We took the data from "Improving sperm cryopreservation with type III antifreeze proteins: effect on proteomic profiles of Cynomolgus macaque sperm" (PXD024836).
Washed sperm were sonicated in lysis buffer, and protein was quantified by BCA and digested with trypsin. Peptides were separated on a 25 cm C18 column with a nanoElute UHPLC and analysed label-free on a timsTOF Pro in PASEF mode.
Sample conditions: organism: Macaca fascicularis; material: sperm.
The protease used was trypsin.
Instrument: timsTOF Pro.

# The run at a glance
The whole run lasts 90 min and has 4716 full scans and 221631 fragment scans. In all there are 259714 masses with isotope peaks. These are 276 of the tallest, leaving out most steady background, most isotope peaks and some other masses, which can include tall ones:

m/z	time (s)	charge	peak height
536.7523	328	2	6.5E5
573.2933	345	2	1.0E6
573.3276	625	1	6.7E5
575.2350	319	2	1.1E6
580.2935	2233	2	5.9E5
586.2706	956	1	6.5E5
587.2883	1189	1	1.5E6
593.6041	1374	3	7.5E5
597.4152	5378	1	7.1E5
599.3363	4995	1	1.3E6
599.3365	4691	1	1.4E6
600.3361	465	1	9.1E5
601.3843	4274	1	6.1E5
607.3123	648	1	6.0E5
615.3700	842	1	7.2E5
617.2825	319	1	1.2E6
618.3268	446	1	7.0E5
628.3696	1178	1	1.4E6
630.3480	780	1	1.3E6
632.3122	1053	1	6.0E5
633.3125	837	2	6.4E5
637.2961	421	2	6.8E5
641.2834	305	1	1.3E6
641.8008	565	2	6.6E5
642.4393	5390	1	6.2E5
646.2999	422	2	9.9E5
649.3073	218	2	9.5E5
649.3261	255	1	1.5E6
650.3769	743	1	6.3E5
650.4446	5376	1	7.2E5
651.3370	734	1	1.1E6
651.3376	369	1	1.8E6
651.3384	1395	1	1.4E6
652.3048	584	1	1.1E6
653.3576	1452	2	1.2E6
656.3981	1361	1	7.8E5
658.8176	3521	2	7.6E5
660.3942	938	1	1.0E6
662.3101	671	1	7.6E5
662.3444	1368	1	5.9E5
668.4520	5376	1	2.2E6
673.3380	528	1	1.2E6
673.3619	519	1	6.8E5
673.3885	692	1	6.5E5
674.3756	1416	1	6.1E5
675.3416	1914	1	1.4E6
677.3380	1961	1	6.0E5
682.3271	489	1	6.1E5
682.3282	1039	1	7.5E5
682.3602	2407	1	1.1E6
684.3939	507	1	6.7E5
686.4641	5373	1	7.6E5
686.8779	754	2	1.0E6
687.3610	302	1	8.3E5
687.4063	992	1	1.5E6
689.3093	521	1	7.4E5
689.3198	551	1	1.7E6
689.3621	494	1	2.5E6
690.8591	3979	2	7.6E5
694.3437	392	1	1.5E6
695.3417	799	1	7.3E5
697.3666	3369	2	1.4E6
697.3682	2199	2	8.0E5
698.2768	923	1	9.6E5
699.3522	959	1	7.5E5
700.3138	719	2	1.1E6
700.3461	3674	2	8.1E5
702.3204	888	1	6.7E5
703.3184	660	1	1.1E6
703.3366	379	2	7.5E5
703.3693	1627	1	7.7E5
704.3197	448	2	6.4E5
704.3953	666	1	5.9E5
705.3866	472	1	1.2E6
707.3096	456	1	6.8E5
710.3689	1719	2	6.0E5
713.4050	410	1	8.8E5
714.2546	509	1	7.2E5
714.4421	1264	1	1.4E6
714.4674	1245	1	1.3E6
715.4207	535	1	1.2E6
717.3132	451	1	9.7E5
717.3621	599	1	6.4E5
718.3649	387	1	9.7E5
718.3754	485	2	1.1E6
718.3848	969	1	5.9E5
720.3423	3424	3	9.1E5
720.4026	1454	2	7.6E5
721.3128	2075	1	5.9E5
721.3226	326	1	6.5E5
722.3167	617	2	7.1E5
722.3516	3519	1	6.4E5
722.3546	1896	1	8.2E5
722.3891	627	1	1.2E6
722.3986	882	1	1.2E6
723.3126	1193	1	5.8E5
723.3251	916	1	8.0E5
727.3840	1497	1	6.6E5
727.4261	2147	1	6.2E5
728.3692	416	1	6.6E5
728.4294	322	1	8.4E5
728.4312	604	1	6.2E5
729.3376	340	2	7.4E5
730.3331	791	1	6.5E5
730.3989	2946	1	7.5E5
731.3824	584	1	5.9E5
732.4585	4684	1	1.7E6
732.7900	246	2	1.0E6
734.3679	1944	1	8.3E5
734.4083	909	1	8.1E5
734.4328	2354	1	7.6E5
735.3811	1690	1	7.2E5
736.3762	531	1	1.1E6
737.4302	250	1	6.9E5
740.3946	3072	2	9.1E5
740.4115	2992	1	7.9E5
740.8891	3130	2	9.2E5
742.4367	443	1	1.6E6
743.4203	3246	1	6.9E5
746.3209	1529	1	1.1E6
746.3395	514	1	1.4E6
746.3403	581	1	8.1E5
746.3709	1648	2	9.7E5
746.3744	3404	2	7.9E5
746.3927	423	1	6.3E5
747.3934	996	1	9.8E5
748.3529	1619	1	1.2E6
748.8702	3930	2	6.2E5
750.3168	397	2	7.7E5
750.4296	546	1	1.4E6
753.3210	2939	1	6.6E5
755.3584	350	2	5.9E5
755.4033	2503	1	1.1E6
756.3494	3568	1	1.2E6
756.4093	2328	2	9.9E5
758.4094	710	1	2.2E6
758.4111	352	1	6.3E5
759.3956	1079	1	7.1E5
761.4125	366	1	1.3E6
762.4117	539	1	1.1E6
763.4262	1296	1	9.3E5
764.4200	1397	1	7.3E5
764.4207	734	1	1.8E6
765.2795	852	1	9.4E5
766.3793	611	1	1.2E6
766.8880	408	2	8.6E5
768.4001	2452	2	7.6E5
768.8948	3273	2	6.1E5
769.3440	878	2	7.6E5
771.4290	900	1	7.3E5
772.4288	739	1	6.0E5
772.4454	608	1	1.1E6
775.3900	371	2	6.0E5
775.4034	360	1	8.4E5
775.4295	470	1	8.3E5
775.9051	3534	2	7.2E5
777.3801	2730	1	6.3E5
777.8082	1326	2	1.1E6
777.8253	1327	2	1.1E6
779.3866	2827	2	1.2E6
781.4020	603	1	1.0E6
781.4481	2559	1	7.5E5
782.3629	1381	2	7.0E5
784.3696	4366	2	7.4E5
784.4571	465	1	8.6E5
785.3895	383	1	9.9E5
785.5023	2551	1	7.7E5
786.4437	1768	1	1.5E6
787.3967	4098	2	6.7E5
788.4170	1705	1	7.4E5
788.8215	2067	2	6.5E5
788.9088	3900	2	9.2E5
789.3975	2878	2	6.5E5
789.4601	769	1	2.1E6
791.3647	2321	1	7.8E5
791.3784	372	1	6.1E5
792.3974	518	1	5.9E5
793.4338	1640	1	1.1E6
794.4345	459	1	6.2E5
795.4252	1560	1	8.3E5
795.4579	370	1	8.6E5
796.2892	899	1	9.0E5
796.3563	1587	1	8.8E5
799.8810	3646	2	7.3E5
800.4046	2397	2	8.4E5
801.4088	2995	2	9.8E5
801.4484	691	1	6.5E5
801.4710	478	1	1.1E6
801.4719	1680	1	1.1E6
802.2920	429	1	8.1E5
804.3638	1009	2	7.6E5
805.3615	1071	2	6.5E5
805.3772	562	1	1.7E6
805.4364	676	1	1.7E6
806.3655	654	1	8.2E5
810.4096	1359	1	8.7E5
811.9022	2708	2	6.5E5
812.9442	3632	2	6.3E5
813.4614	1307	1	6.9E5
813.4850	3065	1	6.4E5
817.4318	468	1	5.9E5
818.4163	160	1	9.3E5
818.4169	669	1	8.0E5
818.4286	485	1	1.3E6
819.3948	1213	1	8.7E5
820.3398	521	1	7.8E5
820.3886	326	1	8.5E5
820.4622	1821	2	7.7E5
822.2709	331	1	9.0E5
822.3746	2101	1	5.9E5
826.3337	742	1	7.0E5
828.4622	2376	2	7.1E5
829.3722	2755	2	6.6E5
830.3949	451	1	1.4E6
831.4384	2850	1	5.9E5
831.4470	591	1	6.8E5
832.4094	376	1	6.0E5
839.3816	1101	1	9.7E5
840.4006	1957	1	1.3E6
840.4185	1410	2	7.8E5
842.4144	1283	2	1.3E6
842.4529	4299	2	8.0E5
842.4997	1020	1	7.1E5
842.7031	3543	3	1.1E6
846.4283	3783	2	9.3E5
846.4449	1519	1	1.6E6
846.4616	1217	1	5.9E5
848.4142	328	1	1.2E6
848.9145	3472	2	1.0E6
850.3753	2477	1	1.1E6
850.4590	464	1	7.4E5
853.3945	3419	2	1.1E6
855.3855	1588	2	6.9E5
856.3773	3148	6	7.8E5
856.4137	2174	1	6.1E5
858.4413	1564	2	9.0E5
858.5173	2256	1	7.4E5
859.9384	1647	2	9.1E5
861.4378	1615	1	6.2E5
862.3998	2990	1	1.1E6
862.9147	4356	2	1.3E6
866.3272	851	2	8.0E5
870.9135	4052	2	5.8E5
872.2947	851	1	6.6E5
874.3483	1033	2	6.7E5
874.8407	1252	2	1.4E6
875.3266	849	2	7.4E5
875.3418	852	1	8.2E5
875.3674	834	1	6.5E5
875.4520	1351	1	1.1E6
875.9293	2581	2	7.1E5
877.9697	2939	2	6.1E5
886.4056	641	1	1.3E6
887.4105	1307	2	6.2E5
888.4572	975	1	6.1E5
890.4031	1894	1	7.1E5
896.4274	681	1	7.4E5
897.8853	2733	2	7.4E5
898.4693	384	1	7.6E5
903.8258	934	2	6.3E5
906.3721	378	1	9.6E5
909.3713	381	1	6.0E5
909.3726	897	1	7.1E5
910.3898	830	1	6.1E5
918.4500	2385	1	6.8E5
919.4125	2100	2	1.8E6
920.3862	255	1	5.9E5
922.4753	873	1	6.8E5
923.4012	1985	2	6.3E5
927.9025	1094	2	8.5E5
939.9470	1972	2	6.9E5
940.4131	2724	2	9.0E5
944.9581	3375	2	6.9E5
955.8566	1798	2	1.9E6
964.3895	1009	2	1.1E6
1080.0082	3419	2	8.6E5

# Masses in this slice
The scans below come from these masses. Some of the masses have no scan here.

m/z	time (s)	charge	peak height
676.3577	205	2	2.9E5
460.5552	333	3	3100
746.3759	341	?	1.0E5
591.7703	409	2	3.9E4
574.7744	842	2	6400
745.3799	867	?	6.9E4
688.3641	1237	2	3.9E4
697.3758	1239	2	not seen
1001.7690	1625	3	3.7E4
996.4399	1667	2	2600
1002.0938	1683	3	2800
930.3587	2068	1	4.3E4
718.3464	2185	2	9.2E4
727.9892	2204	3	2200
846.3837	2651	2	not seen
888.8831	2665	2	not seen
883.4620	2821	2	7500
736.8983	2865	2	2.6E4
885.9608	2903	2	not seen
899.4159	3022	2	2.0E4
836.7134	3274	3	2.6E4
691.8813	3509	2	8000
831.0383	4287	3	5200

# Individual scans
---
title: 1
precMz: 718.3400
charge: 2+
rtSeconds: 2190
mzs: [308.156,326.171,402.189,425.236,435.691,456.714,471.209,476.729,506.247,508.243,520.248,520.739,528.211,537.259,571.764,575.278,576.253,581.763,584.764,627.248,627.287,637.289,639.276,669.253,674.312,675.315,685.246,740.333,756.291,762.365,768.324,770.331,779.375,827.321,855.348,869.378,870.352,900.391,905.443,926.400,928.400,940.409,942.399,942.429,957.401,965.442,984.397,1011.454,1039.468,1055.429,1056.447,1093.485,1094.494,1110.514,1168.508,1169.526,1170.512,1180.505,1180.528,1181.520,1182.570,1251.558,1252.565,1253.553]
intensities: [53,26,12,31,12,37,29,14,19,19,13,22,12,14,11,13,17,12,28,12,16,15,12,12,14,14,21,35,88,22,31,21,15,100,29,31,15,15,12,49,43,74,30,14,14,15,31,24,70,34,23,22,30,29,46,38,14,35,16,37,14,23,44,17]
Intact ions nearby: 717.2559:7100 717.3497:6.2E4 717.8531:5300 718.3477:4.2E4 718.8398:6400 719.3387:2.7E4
Peak identities:
942.429 → y(9)
1039.468 → y(10)
520.248 → y(10)++
1110.514 → y(11)
326.171 → b(3)
1093.485 → y(11)-NH3
308.156 → b(3)-H2O
Best hit: LPDAPDGEQPGPSR
Probability: 0.30
Alternatives: something else [0.70]

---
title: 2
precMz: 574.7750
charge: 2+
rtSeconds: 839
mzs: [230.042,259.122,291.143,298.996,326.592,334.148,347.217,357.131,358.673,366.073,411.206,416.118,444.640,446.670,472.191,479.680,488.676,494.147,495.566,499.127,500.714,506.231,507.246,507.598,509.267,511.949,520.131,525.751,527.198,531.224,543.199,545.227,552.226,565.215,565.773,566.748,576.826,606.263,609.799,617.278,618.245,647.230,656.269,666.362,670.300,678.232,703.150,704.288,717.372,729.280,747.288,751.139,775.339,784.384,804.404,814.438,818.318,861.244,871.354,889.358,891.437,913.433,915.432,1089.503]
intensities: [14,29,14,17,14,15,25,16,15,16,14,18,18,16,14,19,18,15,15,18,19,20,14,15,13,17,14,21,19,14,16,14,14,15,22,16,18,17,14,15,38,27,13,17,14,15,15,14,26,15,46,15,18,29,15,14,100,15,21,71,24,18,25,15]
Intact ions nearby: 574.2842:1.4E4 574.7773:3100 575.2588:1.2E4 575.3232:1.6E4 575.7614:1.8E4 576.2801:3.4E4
Peak identities:
717.372 → y(7)
804.404 → y(8)
618.245 → b(6)
747.288 → b(7)
818.318 → b(8)
889.358 → b(9)
729.280 → b(7)-H2O
871.354 → b(9)-H2O
565.773 → p-H2O++
Best hit: QFS(-18.01)SADEAALK
Probability: 0.35
Alternatives: something else [0.65]

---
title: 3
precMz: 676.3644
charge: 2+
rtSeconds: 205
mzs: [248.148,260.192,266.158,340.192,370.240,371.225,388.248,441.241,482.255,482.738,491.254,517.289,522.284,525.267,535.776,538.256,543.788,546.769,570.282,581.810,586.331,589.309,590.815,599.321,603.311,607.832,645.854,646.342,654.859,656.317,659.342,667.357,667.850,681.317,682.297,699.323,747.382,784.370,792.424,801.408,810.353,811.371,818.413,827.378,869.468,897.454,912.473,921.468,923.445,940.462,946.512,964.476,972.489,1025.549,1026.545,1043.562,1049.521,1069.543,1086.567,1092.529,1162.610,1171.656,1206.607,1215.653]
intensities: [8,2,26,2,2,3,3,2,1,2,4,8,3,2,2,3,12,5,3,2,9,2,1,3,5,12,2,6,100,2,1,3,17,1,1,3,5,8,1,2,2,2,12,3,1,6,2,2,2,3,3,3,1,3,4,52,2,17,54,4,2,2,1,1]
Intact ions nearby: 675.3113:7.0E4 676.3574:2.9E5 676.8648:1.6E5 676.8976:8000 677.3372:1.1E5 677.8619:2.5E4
Peak identities:
260.192 → y(2)
388.248 → y(3)
517.289 → y(4)
646.342 → y(5)
747.382 → y(6)
818.413 → y(7)
1086.567 → y(9)
543.788 → y(9)++
607.832 → y(10)++
266.158 → b(2)
964.476 → b(8)
482.738 → b(8)++
1092.529 → b(9)
546.769 → b(9)++
603.311 → b(10)++
370.240 → y(3)-H2O
371.225 → y(3)-NH3
972.489 → y(8)-NH3
1069.543 → y(9)-NH3
599.321 → y(10)-NH3++
248.148 → b(2)-H2O
538.256 → b(9)-NH3++
667.357 → p-H2O++
667.850 → p-NH3++
340.192 → int PK(+43.01)A
441.241 → int PK(+43.01)AT
570.282 → int PK(+43.01)ATE
699.323 → int PK(+43.01)ATEE
Best hit: HKPK(+43.01)ATEEQLK
Probability: 0.80
Alternatives: something else [0.20]

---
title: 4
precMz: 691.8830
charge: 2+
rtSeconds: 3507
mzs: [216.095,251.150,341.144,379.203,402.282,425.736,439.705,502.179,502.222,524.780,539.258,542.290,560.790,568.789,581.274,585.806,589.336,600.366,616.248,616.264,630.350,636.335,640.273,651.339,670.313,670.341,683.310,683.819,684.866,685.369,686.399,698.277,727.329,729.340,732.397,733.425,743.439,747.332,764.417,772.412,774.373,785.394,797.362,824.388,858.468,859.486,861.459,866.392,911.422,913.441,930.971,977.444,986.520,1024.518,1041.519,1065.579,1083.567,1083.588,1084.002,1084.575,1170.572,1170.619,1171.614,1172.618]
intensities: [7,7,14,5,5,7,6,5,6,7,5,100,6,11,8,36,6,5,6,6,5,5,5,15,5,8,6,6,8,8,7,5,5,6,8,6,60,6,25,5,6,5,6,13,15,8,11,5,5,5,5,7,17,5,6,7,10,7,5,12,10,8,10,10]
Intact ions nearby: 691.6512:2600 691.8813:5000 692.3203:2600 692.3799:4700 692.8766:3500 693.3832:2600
Peak identities:
743.439 → y(7)
858.468 → y(8)
986.520 → y(10)
1083.567 → y(11)
542.290 → y(11)++
585.806 → y(12)++
341.144 → int PGAD
1084.575 → y(11) 13C
Best hit: VLSPGADPMAALLK
Probability: 0.90

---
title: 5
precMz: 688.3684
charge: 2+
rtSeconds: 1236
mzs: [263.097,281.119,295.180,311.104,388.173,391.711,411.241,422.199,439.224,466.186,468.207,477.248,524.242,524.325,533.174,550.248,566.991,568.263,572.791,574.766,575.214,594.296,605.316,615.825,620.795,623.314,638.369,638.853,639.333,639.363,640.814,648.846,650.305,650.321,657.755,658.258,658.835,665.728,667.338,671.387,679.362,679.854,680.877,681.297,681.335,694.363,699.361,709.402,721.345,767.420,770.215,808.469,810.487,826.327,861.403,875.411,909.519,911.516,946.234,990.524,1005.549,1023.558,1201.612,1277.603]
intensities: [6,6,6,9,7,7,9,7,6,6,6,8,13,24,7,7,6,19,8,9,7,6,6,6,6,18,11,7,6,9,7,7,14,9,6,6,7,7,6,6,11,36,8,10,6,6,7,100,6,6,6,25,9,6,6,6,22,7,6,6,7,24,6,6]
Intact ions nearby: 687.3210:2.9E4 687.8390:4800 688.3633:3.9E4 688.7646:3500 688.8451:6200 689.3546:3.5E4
Peak identities:
411.241 → y(3)
524.325 → y(4)
638.369 → y(5)
709.402 → y(6)
808.469 → y(7)
909.519 → y(8)
1023.558 → y(9)
568.263 → b(5)
667.338 → b(6)
1201.612 → b(11)
1005.549 → y(9)-H2O
550.248 → b(5)-H2O
650.305 → b(6)-NH3
721.345 → b(7)-NH3
679.362 → p-H2O++
679.854 → p-NH3++
Best hit: (-18.01)-ELQNTVANLHVR
Probability: 0.70
Alternatives: something else [0.30]

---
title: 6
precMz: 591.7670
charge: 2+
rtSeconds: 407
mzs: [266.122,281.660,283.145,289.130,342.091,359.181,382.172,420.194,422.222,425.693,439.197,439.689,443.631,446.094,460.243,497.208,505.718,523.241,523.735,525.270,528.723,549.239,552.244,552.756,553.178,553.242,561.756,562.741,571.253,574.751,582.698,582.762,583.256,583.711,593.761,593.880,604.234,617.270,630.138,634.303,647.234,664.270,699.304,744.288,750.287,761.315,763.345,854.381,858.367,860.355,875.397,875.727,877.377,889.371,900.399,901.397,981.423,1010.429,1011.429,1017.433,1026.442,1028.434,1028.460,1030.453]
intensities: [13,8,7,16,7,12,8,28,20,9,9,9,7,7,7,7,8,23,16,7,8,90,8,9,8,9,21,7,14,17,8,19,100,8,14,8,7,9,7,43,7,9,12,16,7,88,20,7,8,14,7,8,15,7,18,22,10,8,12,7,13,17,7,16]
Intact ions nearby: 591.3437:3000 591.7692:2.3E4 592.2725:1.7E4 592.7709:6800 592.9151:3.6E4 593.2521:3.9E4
Peak identities:
420.194 → y(3)
549.239 → y(4)
664.270 → y(5)
761.315 → y(6)
523.241 → y(8)++
266.122 → b(2)
422.222 → b(3)
634.303 → b(5)
763.345 → b(6)
382.172 → b(6)++
877.377 → b(7)
439.197 → b(7)++
289.130 → y(2)-NH3
647.234 → y(5)-NH3
744.288 → y(6)-NH3
900.399 → y(7)-NH3
1028.460 → y(8)-NH3
617.270 → b(5)-NH3
860.355 → b(7)-NH3
582.762 → p-H2O++
583.256 → p-NH3++
Best hit: HQRPDENMR
Probability: 0.99

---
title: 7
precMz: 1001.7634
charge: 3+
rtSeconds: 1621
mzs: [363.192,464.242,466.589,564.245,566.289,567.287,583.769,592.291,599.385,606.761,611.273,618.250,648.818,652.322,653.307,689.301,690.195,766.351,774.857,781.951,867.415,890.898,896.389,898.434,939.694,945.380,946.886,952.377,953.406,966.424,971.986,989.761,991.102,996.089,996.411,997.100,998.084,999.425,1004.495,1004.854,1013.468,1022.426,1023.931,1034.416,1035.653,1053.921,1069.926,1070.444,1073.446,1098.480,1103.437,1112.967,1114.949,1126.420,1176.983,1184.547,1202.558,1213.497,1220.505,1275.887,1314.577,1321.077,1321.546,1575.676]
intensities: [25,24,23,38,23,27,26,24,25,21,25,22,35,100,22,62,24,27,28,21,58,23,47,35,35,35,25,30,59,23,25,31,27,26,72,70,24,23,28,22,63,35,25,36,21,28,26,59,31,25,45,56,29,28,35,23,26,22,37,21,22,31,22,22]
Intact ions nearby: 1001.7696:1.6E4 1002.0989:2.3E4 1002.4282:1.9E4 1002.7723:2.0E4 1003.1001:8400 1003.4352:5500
Peak identities:
363.192 → y(3)
464.242 → y(4)
652.322 → y(6)
867.415 → y(8)
1098.480 → y(10)
606.761 → y(11)++
945.380 → y(17)++
898.434 → b(7)
1013.468 → b(8)
1575.676 → b(13)
896.389 → b(15)++
953.406 → b(16)++
1321.077 → b(23)++
648.818 → b(11)-H2O++
1103.437 → b(19)-H2O++
996.089 → p-NH3+++
Best hit: LREEC(+57.02)PLDTSLC(+57.02)TDTNC(+57.02)ASQSTTSTR
Probability: 0.90

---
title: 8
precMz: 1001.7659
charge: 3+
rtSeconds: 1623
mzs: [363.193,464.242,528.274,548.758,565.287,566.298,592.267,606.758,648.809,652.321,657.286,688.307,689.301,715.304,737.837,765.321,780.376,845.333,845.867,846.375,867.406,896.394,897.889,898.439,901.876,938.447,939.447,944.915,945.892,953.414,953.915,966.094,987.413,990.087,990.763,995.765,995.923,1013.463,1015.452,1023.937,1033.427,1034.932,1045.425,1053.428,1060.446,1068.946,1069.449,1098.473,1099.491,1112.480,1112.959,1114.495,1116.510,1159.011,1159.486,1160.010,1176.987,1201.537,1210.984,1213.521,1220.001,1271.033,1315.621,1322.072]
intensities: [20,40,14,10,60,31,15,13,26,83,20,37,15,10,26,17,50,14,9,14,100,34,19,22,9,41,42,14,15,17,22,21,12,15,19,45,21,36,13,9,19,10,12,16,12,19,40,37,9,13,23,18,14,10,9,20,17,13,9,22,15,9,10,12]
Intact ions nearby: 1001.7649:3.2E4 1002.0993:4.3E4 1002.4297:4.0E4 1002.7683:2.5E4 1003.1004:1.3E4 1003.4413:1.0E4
Same precursor as scan 7 and at about the same time. The peaks in common include scan 7's b(15)++, b(16)++, y(3), y(4), y(6), y(8), y(10) and y(11)++.
Peak identities:
363.193 → y(3)
464.242 → y(4)
565.287 → y(5)
652.321 → y(6)
780.376 → y(7)
867.406 → y(8)
938.447 → y(9)
1098.473 → y(10)
606.758 → y(11)++
657.286 → y(12)++
765.321 → y(14)++
845.333 → y(15)++
901.876 → y(16)++
995.923 → y(18)++
1053.428 → y(19)++
528.274 → b(4)
688.307 → b(5)
898.439 → b(7)
1013.463 → b(8)
1114.495 → b(9)
1201.537 → b(10)
737.837 → b(12)++
845.867 → b(14)++
896.394 → b(15)++
953.414 → b(16)++
1033.427 → b(17)++
1068.946 → b(18)++
1220.001 → b(21)++
987.413 → y(18)-NH3++
548.758 → b(9)-H2O++
592.267 → b(10)-H2O++
648.809 → b(11)-H2O++
1060.446 → b(18)-NH3++
1210.984 → b(21)-H2O++
995.765 → p-H2O+++
846.375 → b(14)++ 13C
939.447 → y(9) 13C
953.915 → b(16)++ 13C
1069.449 → b(18)++ 13C
Best hit: LREEC(+57.02)PLDTSLC(+57.02)TDTNC(+57.02)ASQSTTSTR
Probability: 0.99

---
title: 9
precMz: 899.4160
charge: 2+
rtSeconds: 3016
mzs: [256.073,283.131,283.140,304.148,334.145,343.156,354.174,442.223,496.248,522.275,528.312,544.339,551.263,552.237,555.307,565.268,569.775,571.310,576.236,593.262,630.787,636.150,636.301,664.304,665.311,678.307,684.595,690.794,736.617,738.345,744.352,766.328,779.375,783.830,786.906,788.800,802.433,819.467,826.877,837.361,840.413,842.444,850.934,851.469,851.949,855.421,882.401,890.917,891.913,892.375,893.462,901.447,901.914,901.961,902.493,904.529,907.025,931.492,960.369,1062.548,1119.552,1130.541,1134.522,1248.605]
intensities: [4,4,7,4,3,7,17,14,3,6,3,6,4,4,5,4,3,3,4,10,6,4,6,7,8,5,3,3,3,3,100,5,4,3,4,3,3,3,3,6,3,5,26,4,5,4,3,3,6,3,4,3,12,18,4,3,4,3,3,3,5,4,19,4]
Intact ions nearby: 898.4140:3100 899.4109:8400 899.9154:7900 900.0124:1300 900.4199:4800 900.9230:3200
Peak identities:
522.275 → y(4)
766.328 → y(6)
837.361 → y(7)
1134.522 → y(10)
744.352 → y(14)++
593.262 → b(5)
664.304 → b(6)
576.236 → b(5)-NH3
283.140 → a(2)
565.268 → a(5)
890.917 → p-NH3++
354.174 → int PGQA
Best hit: FYPGQAPSLAEDFAER
Probability: 0.90

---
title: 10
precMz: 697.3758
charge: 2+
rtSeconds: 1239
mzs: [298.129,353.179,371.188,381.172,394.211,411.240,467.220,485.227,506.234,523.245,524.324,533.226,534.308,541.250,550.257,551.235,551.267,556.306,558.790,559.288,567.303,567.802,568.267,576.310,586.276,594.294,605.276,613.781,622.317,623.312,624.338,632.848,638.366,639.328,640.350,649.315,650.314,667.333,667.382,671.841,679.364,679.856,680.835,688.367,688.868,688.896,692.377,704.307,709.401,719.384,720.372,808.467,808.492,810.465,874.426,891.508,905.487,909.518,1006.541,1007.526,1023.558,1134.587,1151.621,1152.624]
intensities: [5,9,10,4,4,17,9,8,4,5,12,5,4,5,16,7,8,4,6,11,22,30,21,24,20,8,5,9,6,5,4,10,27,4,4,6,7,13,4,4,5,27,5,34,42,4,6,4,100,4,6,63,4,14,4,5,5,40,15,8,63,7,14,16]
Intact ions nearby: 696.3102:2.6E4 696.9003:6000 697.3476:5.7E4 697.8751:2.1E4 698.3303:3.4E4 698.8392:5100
Peak identities:
411.240 → y(3)
524.324 → y(4)
638.366 → y(5)
709.401 → y(6)
808.467 → y(7)
909.518 → y(8)
1023.558 → y(9)
1151.621 → y(10)
576.310 → y(10)++
632.848 → y(11)++
371.188 → b(3)
485.227 → b(4)
586.276 → b(5)
394.211 → y(3)-NH3
692.377 → y(6)-NH3
891.508 → y(8)-H2O
1134.587 → y(10)-NH3
567.303 → y(10)-H2O++
567.802 → y(10)-NH3++
624.338 → y(11)-NH3++
353.179 → b(3)-H2O
467.220 → b(4)-H2O
568.267 → b(5)-H2O
667.333 → b(6)-H2O
688.367 → p-H2O++
688.868 → p-H2O++ 13C
1152.624 → y(10) 13C
Best hit: ELQNTVANLHVR
Probability: 0.99

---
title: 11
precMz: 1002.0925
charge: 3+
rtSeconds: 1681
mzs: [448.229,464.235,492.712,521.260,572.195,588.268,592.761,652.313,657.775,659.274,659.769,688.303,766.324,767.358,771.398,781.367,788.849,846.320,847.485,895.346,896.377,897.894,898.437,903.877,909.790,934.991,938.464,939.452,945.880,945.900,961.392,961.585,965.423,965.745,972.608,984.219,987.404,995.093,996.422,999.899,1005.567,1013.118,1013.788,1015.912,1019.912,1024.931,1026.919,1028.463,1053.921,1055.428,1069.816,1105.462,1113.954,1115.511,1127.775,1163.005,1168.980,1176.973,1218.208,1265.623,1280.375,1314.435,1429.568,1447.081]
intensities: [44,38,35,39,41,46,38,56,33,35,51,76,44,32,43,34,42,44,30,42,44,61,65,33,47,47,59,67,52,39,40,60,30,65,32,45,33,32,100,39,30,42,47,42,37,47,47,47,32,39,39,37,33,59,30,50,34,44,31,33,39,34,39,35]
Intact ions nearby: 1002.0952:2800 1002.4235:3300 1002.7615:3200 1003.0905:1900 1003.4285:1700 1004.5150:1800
Compared with scan 8, the neutral mass is about 0.98 Da heavier. The peaks in common include that scan's b(5), b(7), b(15)++, y(4) and y(6). Shifted by that mass, divided by the ion's charge: scan 8's y(7) to 781.367, y(12)++ to 657.775, y(18)++ to 996.422, y(19)++ to 1053.921.
Peak identities:
464.235 → y(4)
652.313 → y(6)
781.367 → y(7)
939.452 → y(9)
657.775 → y(12)++
1429.568 → y(13)
945.900 → y(17)++
996.422 → y(18)++
1053.921 → y(19)++
688.303 → b(5)
898.437 → b(7)
896.377 → b(15)++
1176.973 → b(20)++
987.404 → y(18)-H2O++
767.358 → b(6)-H2O
592.761 → b(10)-NH3++
1024.931 → b(17)-NH3++
Best hit: LREEC(+57.02)PLDTSLC(+57.02)TDTNC(+57.02)ASQ(+0.98)STTSTR
Probability: 0.80
Alternatives: LREEC(+57.02)PLDTSLC(+57.02)TDTN(+0.98)C(+57.02)ASQSTTSTR [0.10]

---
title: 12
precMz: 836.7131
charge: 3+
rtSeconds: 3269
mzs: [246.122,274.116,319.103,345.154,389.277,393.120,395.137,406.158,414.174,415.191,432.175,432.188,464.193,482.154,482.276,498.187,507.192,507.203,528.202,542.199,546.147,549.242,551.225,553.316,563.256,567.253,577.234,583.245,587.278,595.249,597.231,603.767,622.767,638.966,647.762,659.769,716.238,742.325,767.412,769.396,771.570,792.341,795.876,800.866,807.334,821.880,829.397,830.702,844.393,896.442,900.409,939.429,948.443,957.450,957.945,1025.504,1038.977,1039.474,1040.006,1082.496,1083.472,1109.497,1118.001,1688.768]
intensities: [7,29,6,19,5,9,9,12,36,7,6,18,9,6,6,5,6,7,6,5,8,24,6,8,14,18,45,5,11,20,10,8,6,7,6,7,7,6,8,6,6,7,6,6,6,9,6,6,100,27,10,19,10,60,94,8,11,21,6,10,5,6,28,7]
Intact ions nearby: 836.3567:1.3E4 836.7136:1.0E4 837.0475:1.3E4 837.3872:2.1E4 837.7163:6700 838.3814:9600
Peak identities:
482.276 → y(4)
553.316 → y(5)
767.412 → y(7)
896.442 → y(8)
1025.504 → y(9)
795.876 → y(14)++
844.393 → y(15)++
957.450 → y(17)++
1038.977 → y(18)++
1082.496 → y(19)++
1118.001 → y(20)++
274.116 → b(2)
345.154 → b(3)
432.188 → b(4)
595.249 → b(5)
900.409 → y(16)-NH3++
948.443 → y(17)-H2O++
1109.497 → y(20)-NH3++
414.174 → b(4)-H2O
577.234 → b(5)-H2O
246.122 → a(2)
567.253 → a(5)
830.702 → p-H2O+++
406.158 → int FEE
415.191 → int PPGY
507.203 → int TFEE
957.945 → y(17)++ 13C
1039.474 → y(18)++ 13C
Best hit: C(+57.02)LASYPEPPGYTFEEVDALGHR
Probability: 0.99

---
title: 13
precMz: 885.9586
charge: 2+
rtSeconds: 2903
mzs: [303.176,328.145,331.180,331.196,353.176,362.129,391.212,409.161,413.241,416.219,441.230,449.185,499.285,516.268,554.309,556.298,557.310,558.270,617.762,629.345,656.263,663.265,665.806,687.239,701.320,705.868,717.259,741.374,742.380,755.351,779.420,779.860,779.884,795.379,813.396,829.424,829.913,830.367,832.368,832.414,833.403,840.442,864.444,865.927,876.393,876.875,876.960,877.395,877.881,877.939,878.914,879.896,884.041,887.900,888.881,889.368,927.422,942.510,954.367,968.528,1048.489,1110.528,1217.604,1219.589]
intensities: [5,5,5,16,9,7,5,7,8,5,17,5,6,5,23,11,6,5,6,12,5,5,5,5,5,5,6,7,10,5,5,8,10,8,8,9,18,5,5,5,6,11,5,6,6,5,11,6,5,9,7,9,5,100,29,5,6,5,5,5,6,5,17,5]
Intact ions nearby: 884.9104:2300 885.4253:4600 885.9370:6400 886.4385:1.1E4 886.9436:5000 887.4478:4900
Peak identities:
331.196 → y(3)
499.285 → y(5)
556.298 → y(6)
741.374 → y(8)
840.442 → y(9)
1217.604 → y(12)
829.424 → y(16)++
441.230 → b(4)
554.309 → b(5)
876.960 → p-H2O++
328.145 → int PET
353.176 → int PAPS
Best hit: LPETLFETVGQGPAPSK
Probability: 0.99

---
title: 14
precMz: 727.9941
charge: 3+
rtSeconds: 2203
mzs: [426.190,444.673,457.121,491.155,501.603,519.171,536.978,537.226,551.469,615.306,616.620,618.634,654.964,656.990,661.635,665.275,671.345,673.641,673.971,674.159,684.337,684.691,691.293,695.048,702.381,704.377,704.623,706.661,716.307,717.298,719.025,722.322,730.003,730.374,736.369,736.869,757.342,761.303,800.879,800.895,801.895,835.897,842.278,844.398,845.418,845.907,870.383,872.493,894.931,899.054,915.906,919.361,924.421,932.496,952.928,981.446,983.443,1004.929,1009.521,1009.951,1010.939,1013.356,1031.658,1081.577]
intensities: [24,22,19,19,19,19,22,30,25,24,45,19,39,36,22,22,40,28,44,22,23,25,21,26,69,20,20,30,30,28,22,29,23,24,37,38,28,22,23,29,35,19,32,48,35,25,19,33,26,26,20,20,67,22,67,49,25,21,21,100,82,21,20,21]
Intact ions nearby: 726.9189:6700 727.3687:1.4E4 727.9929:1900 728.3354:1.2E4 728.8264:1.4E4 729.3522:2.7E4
Peak identities:
702.381 → y(6)
872.493 → y(8)
736.369 → y(13)++
800.895 → y(14)++
844.398 → y(15)++
924.421 → y(16)++
952.928 → y(17)++
981.446 → y(18)++
1009.951 → y(19)++
673.641 → y(19)+++
842.278 → b(8)
704.377 → y(13)-CH4SO++
835.897 → y(15)-NH3++
915.906 → y(16)-NH3++
706.661 → p-CH4SO+++
722.322 → p-NH3+++
673.971 → y(19)+++ 13C
736.869 → y(13)++ 13C
Best hit: YGGGC(+57.02)SEMLM(+15.99)AHAVTQLANR
Probability: 0.80
Alternatives: YGGGC(+57.02)SEM(+15.99)LMAHAVTQLANR [0.10]

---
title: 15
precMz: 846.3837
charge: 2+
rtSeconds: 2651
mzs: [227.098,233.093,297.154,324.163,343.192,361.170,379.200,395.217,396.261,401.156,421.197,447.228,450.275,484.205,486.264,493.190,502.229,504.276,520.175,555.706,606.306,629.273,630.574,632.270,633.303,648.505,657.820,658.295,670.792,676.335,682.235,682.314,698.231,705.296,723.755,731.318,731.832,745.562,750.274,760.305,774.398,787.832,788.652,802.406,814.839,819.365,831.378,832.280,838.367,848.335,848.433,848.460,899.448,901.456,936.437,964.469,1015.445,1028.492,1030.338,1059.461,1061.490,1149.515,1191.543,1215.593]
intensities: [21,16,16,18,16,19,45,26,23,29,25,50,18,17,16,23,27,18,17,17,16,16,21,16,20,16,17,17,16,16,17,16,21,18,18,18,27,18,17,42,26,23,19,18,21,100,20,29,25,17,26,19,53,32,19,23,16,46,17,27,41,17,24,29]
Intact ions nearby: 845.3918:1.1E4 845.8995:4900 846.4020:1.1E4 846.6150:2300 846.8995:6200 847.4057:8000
Peak identities:
447.228 → y(4)
633.303 → y(5)
819.365 → y(7)
1061.490 → y(9)
731.318 → y(13)++
502.229 → b(5)
760.305 → b(7)
1059.461 → b(10)
658.295 → y(12)-NH3++
787.832 → y(14)-H2O++
Best hit: VMEAAEELDAWQSGR
Probability: 0.90

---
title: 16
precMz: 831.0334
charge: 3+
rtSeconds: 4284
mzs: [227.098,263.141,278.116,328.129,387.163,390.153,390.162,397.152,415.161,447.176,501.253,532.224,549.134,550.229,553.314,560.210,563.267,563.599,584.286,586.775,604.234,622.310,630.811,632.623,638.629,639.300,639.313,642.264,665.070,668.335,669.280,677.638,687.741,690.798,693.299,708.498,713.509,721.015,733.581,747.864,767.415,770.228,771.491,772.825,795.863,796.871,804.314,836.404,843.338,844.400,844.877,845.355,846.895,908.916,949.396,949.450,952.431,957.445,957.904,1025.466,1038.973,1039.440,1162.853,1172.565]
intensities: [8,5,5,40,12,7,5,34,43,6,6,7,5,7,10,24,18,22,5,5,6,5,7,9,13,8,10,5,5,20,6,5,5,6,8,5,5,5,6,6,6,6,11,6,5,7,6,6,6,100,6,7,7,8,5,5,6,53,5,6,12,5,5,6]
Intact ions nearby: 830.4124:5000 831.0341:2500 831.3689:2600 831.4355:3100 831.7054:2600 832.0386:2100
Peak identities:
553.314 → y(5)
668.335 → y(6)
767.415 → y(7)
1172.565 → y(10)
586.775 → y(10)++
795.863 → y(14)++
844.400 → y(15)++
908.916 → y(16)++
957.445 → y(17)++
1038.973 → y(18)++
328.129 → b(3)
415.161 → b(4)
804.314 → b(7)
397.152 → b(4)-H2O
560.210 → b(5)-H2O
387.163 → a(4)
390.162 → int YPE
Best hit: C(+39.99)LASYPEPPGYTFEEVDALGHR
Probability: 0.40
Alternatives: something else [0.60]

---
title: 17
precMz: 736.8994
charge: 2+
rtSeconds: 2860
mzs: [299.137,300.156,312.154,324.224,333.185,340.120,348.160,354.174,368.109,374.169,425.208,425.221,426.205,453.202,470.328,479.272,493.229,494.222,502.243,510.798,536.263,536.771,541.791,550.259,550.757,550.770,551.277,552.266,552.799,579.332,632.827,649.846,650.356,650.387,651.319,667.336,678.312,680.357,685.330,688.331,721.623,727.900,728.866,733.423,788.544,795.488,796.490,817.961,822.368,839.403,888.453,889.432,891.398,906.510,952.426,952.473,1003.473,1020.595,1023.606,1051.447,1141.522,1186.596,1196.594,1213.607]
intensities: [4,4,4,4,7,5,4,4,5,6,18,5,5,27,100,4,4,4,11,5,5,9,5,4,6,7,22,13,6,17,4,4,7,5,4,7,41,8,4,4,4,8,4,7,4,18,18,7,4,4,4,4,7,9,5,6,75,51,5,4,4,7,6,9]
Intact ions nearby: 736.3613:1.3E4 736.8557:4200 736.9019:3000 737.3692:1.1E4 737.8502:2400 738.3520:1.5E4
Peak identities:
470.328 → y(4)
795.488 → y(7)
1020.595 → y(9)
510.798 → y(9)++
579.332 → y(10)++
680.357 → y(12)++
453.202 → b(4)
550.259 → b(5)
678.312 → b(6)
888.453 → b(8)
1003.473 → b(9)
502.243 → b(9)++
550.770 → b(10)++
1213.607 → b(11)
906.510 → y(8)-NH3
493.229 → b(9)-H2O++
1196.594 → b(11)-NH3
425.208 → a(4)
727.900 → p-H2O++
324.224 → int PLL
340.120 → int SDH
551.277 → int PQPID
796.490 → y(7) 13C
Best hit: ISDHPQPIDPLLK
Probability: 0.99

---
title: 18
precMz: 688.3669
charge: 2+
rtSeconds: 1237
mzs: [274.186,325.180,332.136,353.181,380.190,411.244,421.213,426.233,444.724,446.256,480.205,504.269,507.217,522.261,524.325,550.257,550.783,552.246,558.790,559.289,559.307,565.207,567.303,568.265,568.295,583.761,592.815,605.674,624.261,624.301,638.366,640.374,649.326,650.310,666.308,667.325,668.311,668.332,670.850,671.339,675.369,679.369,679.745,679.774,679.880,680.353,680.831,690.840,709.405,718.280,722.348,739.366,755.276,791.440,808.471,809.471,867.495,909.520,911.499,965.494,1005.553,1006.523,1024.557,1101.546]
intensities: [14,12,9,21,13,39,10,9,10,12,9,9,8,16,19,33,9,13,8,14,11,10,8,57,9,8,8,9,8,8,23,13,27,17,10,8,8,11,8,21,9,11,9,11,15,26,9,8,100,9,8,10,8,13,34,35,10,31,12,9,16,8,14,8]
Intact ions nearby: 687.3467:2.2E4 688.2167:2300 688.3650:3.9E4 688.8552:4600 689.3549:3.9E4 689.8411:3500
Against scan 10, the neutral mass is about 18.02 Da lighter. The peaks in common include that scan's y(3), y(4), y(5), y(6), y(7) and y(8). Shifted by that mass: scan 10's b(5) to 568.265.
Peak identities:
274.186 → y(2)
411.244 → y(3)
524.325 → y(4)
638.366 → y(5)
709.405 → y(6)
808.471 → y(7)
909.520 → y(8)
353.181 → b(3)
568.265 → b(5)
667.325 → b(6)
965.494 → b(9)
791.440 → y(7)-NH3
446.256 → y(8)-H2O++
1005.553 → y(9)-H2O
1006.523 → y(9)-NH3
567.303 → y(10)-H2O++
550.257 → b(5)-H2O
649.326 → b(6)-H2O
650.310 → b(6)-NH3
325.180 → a(3)
679.369 → p-H2O++
809.471 → y(7) 13C
Best hit: (-18.01)-ELQNTVANLHVR
Probability: 0.65
Alternatives: something else [0.35]

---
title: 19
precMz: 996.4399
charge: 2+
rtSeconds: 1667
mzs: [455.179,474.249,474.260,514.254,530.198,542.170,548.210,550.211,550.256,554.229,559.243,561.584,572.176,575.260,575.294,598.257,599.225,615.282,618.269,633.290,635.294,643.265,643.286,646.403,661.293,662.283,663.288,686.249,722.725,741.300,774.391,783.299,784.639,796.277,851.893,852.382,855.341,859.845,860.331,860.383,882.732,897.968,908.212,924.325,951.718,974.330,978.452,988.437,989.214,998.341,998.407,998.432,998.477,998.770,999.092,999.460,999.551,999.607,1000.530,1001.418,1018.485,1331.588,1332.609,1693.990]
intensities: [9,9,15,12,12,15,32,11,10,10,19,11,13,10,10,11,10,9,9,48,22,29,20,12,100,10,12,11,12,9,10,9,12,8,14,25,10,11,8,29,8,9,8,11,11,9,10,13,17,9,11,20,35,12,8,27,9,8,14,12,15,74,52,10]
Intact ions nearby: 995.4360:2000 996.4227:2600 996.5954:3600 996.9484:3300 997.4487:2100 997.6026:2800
Peak identities:
474.260 → y(4)
774.391 → y(7)
1018.485 → y(9)
1331.588 → y(12)
851.893 → y(17)++
548.210 → b(7)
661.293 → b(8)
530.198 → b(7)-H2O
643.286 → b(8)-H2O
Best hit: SMASGGGIPTDDEQATGLER
Probability: 0.90

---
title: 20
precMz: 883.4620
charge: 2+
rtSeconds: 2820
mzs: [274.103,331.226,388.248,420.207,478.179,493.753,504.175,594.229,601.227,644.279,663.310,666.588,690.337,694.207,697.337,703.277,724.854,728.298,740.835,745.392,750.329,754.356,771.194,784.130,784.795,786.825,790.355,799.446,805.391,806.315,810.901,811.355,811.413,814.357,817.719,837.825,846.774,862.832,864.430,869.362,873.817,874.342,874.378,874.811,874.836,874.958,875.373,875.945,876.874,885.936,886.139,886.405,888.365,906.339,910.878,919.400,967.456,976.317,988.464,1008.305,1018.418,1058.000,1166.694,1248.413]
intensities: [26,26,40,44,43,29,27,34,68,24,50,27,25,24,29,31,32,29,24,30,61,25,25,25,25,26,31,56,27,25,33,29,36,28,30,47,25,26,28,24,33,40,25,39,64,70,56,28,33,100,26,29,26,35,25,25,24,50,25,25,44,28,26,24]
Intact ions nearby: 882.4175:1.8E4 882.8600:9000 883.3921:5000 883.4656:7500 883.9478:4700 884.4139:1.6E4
Peak identities:
388.248 → y(4)
601.227 → b(5)
967.456 → b(8)
874.958 → p-NH3++
Best hit: WGNQDPIRPVSQGALK
Probability: 0.45
Alternatives: something else [0.55]

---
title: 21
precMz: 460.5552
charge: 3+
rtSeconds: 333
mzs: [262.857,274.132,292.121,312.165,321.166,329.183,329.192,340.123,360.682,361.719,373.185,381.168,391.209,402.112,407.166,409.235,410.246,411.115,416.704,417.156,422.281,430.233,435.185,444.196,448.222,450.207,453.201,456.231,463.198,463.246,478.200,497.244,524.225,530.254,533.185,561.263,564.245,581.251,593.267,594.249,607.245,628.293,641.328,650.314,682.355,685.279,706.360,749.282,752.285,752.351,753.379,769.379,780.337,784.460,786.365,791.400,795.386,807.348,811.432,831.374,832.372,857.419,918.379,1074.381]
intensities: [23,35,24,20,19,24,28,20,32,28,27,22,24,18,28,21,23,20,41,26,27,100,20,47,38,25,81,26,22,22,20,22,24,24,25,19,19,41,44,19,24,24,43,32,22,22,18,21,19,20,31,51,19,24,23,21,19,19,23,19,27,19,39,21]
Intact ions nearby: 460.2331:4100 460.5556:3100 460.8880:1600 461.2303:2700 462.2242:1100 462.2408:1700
Peak identities:
430.233 → y(4)
641.328 → y(7)
321.166 → y(7)++
769.379 → y(8)
453.201 → b(4)
752.351 → y(8)-NH3
Best hit: HSLDASQGT(-18.01)ATGPR
Probability: 0.40
Alternatives: something else [0.60]

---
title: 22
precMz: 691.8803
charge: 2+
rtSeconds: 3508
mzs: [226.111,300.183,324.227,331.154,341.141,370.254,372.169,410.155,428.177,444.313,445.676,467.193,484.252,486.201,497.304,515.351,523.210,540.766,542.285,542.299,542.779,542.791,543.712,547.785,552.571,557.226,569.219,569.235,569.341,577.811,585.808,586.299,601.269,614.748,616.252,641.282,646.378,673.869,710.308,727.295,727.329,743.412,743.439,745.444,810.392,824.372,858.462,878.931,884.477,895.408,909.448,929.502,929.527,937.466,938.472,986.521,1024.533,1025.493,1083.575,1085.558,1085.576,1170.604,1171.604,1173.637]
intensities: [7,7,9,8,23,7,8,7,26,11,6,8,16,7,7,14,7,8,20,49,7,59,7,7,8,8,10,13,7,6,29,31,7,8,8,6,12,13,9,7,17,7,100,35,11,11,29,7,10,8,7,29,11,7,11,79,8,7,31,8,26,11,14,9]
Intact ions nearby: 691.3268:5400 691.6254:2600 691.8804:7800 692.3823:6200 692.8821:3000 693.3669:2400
The same precursor as scan 4 and at about the same time. Shared peaks include that scan's y(7), y(8), y(10), y(11), y(11)++ and y(12)++.
Peak identities:
444.313 → y(4)
515.351 → y(5)
743.439 → y(7)
858.462 → y(8)
929.502 → y(9)
986.521 → y(10)
1083.575 → y(11)
542.285 → y(11)++
1170.604 → y(12)
585.808 → y(12)++
341.141 → int PGAD
484.252 → int PMAAL
569.235 → int PGADPM
1171.604 → y(12) 13C
Best hit: VLSPGADPMAALLK
Probability: 0.99

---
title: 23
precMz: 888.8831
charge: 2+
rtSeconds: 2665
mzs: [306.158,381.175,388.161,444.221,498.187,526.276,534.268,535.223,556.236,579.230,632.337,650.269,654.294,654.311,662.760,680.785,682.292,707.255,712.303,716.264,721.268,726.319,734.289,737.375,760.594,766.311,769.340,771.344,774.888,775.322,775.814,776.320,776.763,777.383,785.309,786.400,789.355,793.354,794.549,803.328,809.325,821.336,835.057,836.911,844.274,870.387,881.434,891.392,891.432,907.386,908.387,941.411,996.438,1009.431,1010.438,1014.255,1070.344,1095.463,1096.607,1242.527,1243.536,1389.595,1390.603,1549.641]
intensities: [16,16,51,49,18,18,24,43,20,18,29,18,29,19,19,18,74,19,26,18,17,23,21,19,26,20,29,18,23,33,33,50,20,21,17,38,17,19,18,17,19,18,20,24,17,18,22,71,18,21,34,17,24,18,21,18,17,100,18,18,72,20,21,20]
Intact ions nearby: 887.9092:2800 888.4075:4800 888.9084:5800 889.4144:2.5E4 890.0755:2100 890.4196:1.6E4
Peak identities:
632.337 → y(6)
907.386 → y(8)
1095.463 → y(10)
1242.527 → y(11)
1389.595 → y(12)
1549.641 → y(13)
775.322 → y(13)++
388.161 → b(3)
535.223 → b(4)
682.292 → b(5)
769.340 → b(6)
870.387 → b(7)
766.311 → y(13)-H2O++
1390.603 → y(12) 13C
Best hit: NIC(+57.02)FFSTN(+0.98)C(+57.02)VEGTAR
Probability: 0.80
Alternatives: something else [0.20]

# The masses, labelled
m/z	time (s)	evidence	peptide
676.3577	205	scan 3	HKPK(+43.01)ATEEQLK (uncertain)
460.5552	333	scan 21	HSLDASQGT(-18.01)ATGPR (only a guess)
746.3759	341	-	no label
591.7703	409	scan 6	HQRPDENMR
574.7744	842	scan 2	QFS(-18.01)SADEAALK (only a guess)
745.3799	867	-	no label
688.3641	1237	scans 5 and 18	(-18.01)-ELQNTVANLHVR (uncertain)
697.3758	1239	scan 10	ELQNTVANLHVR
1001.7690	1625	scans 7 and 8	LREEC(+57.02)PLDTSLC(+57.02)TDTNC(+57.02)ASQSTTSTR
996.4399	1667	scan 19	SMASGGGIPTDDEQATGLER
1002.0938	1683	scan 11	LREEC(+57.02)PLDTSLC(+57.02)TDTNC(+57.02)ASQ(+0.98)STTSTR (site uncertain)
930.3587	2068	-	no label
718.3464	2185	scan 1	LPDAPDGEQPGPSR (only a guess)
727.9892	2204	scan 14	YGGGC(+57.02)SEMLM(+15.99)AHAVTQLANR (site uncertain)
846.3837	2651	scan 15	VMEAAEELDAWQSGR
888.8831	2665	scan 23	NIC(+57.02)FFSTN(+0.98)C(+57.02)VEGTAR (uncertain)
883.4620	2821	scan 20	WGNQDPIRPVSQGALK (only a guess)
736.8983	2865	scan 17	ISDHPQPIDPLLK
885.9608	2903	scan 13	LPETLFETVGQGPAPSK
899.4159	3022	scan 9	FYPGQAPSLAEDFAER
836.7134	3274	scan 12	C(+57.02)LASYPEPPGYTFEEVDALGHR
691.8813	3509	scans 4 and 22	VLSPGADPMAALLK
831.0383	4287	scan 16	C(+39.99)LASYPEPPGYTFEEVDALGHR (only a guess)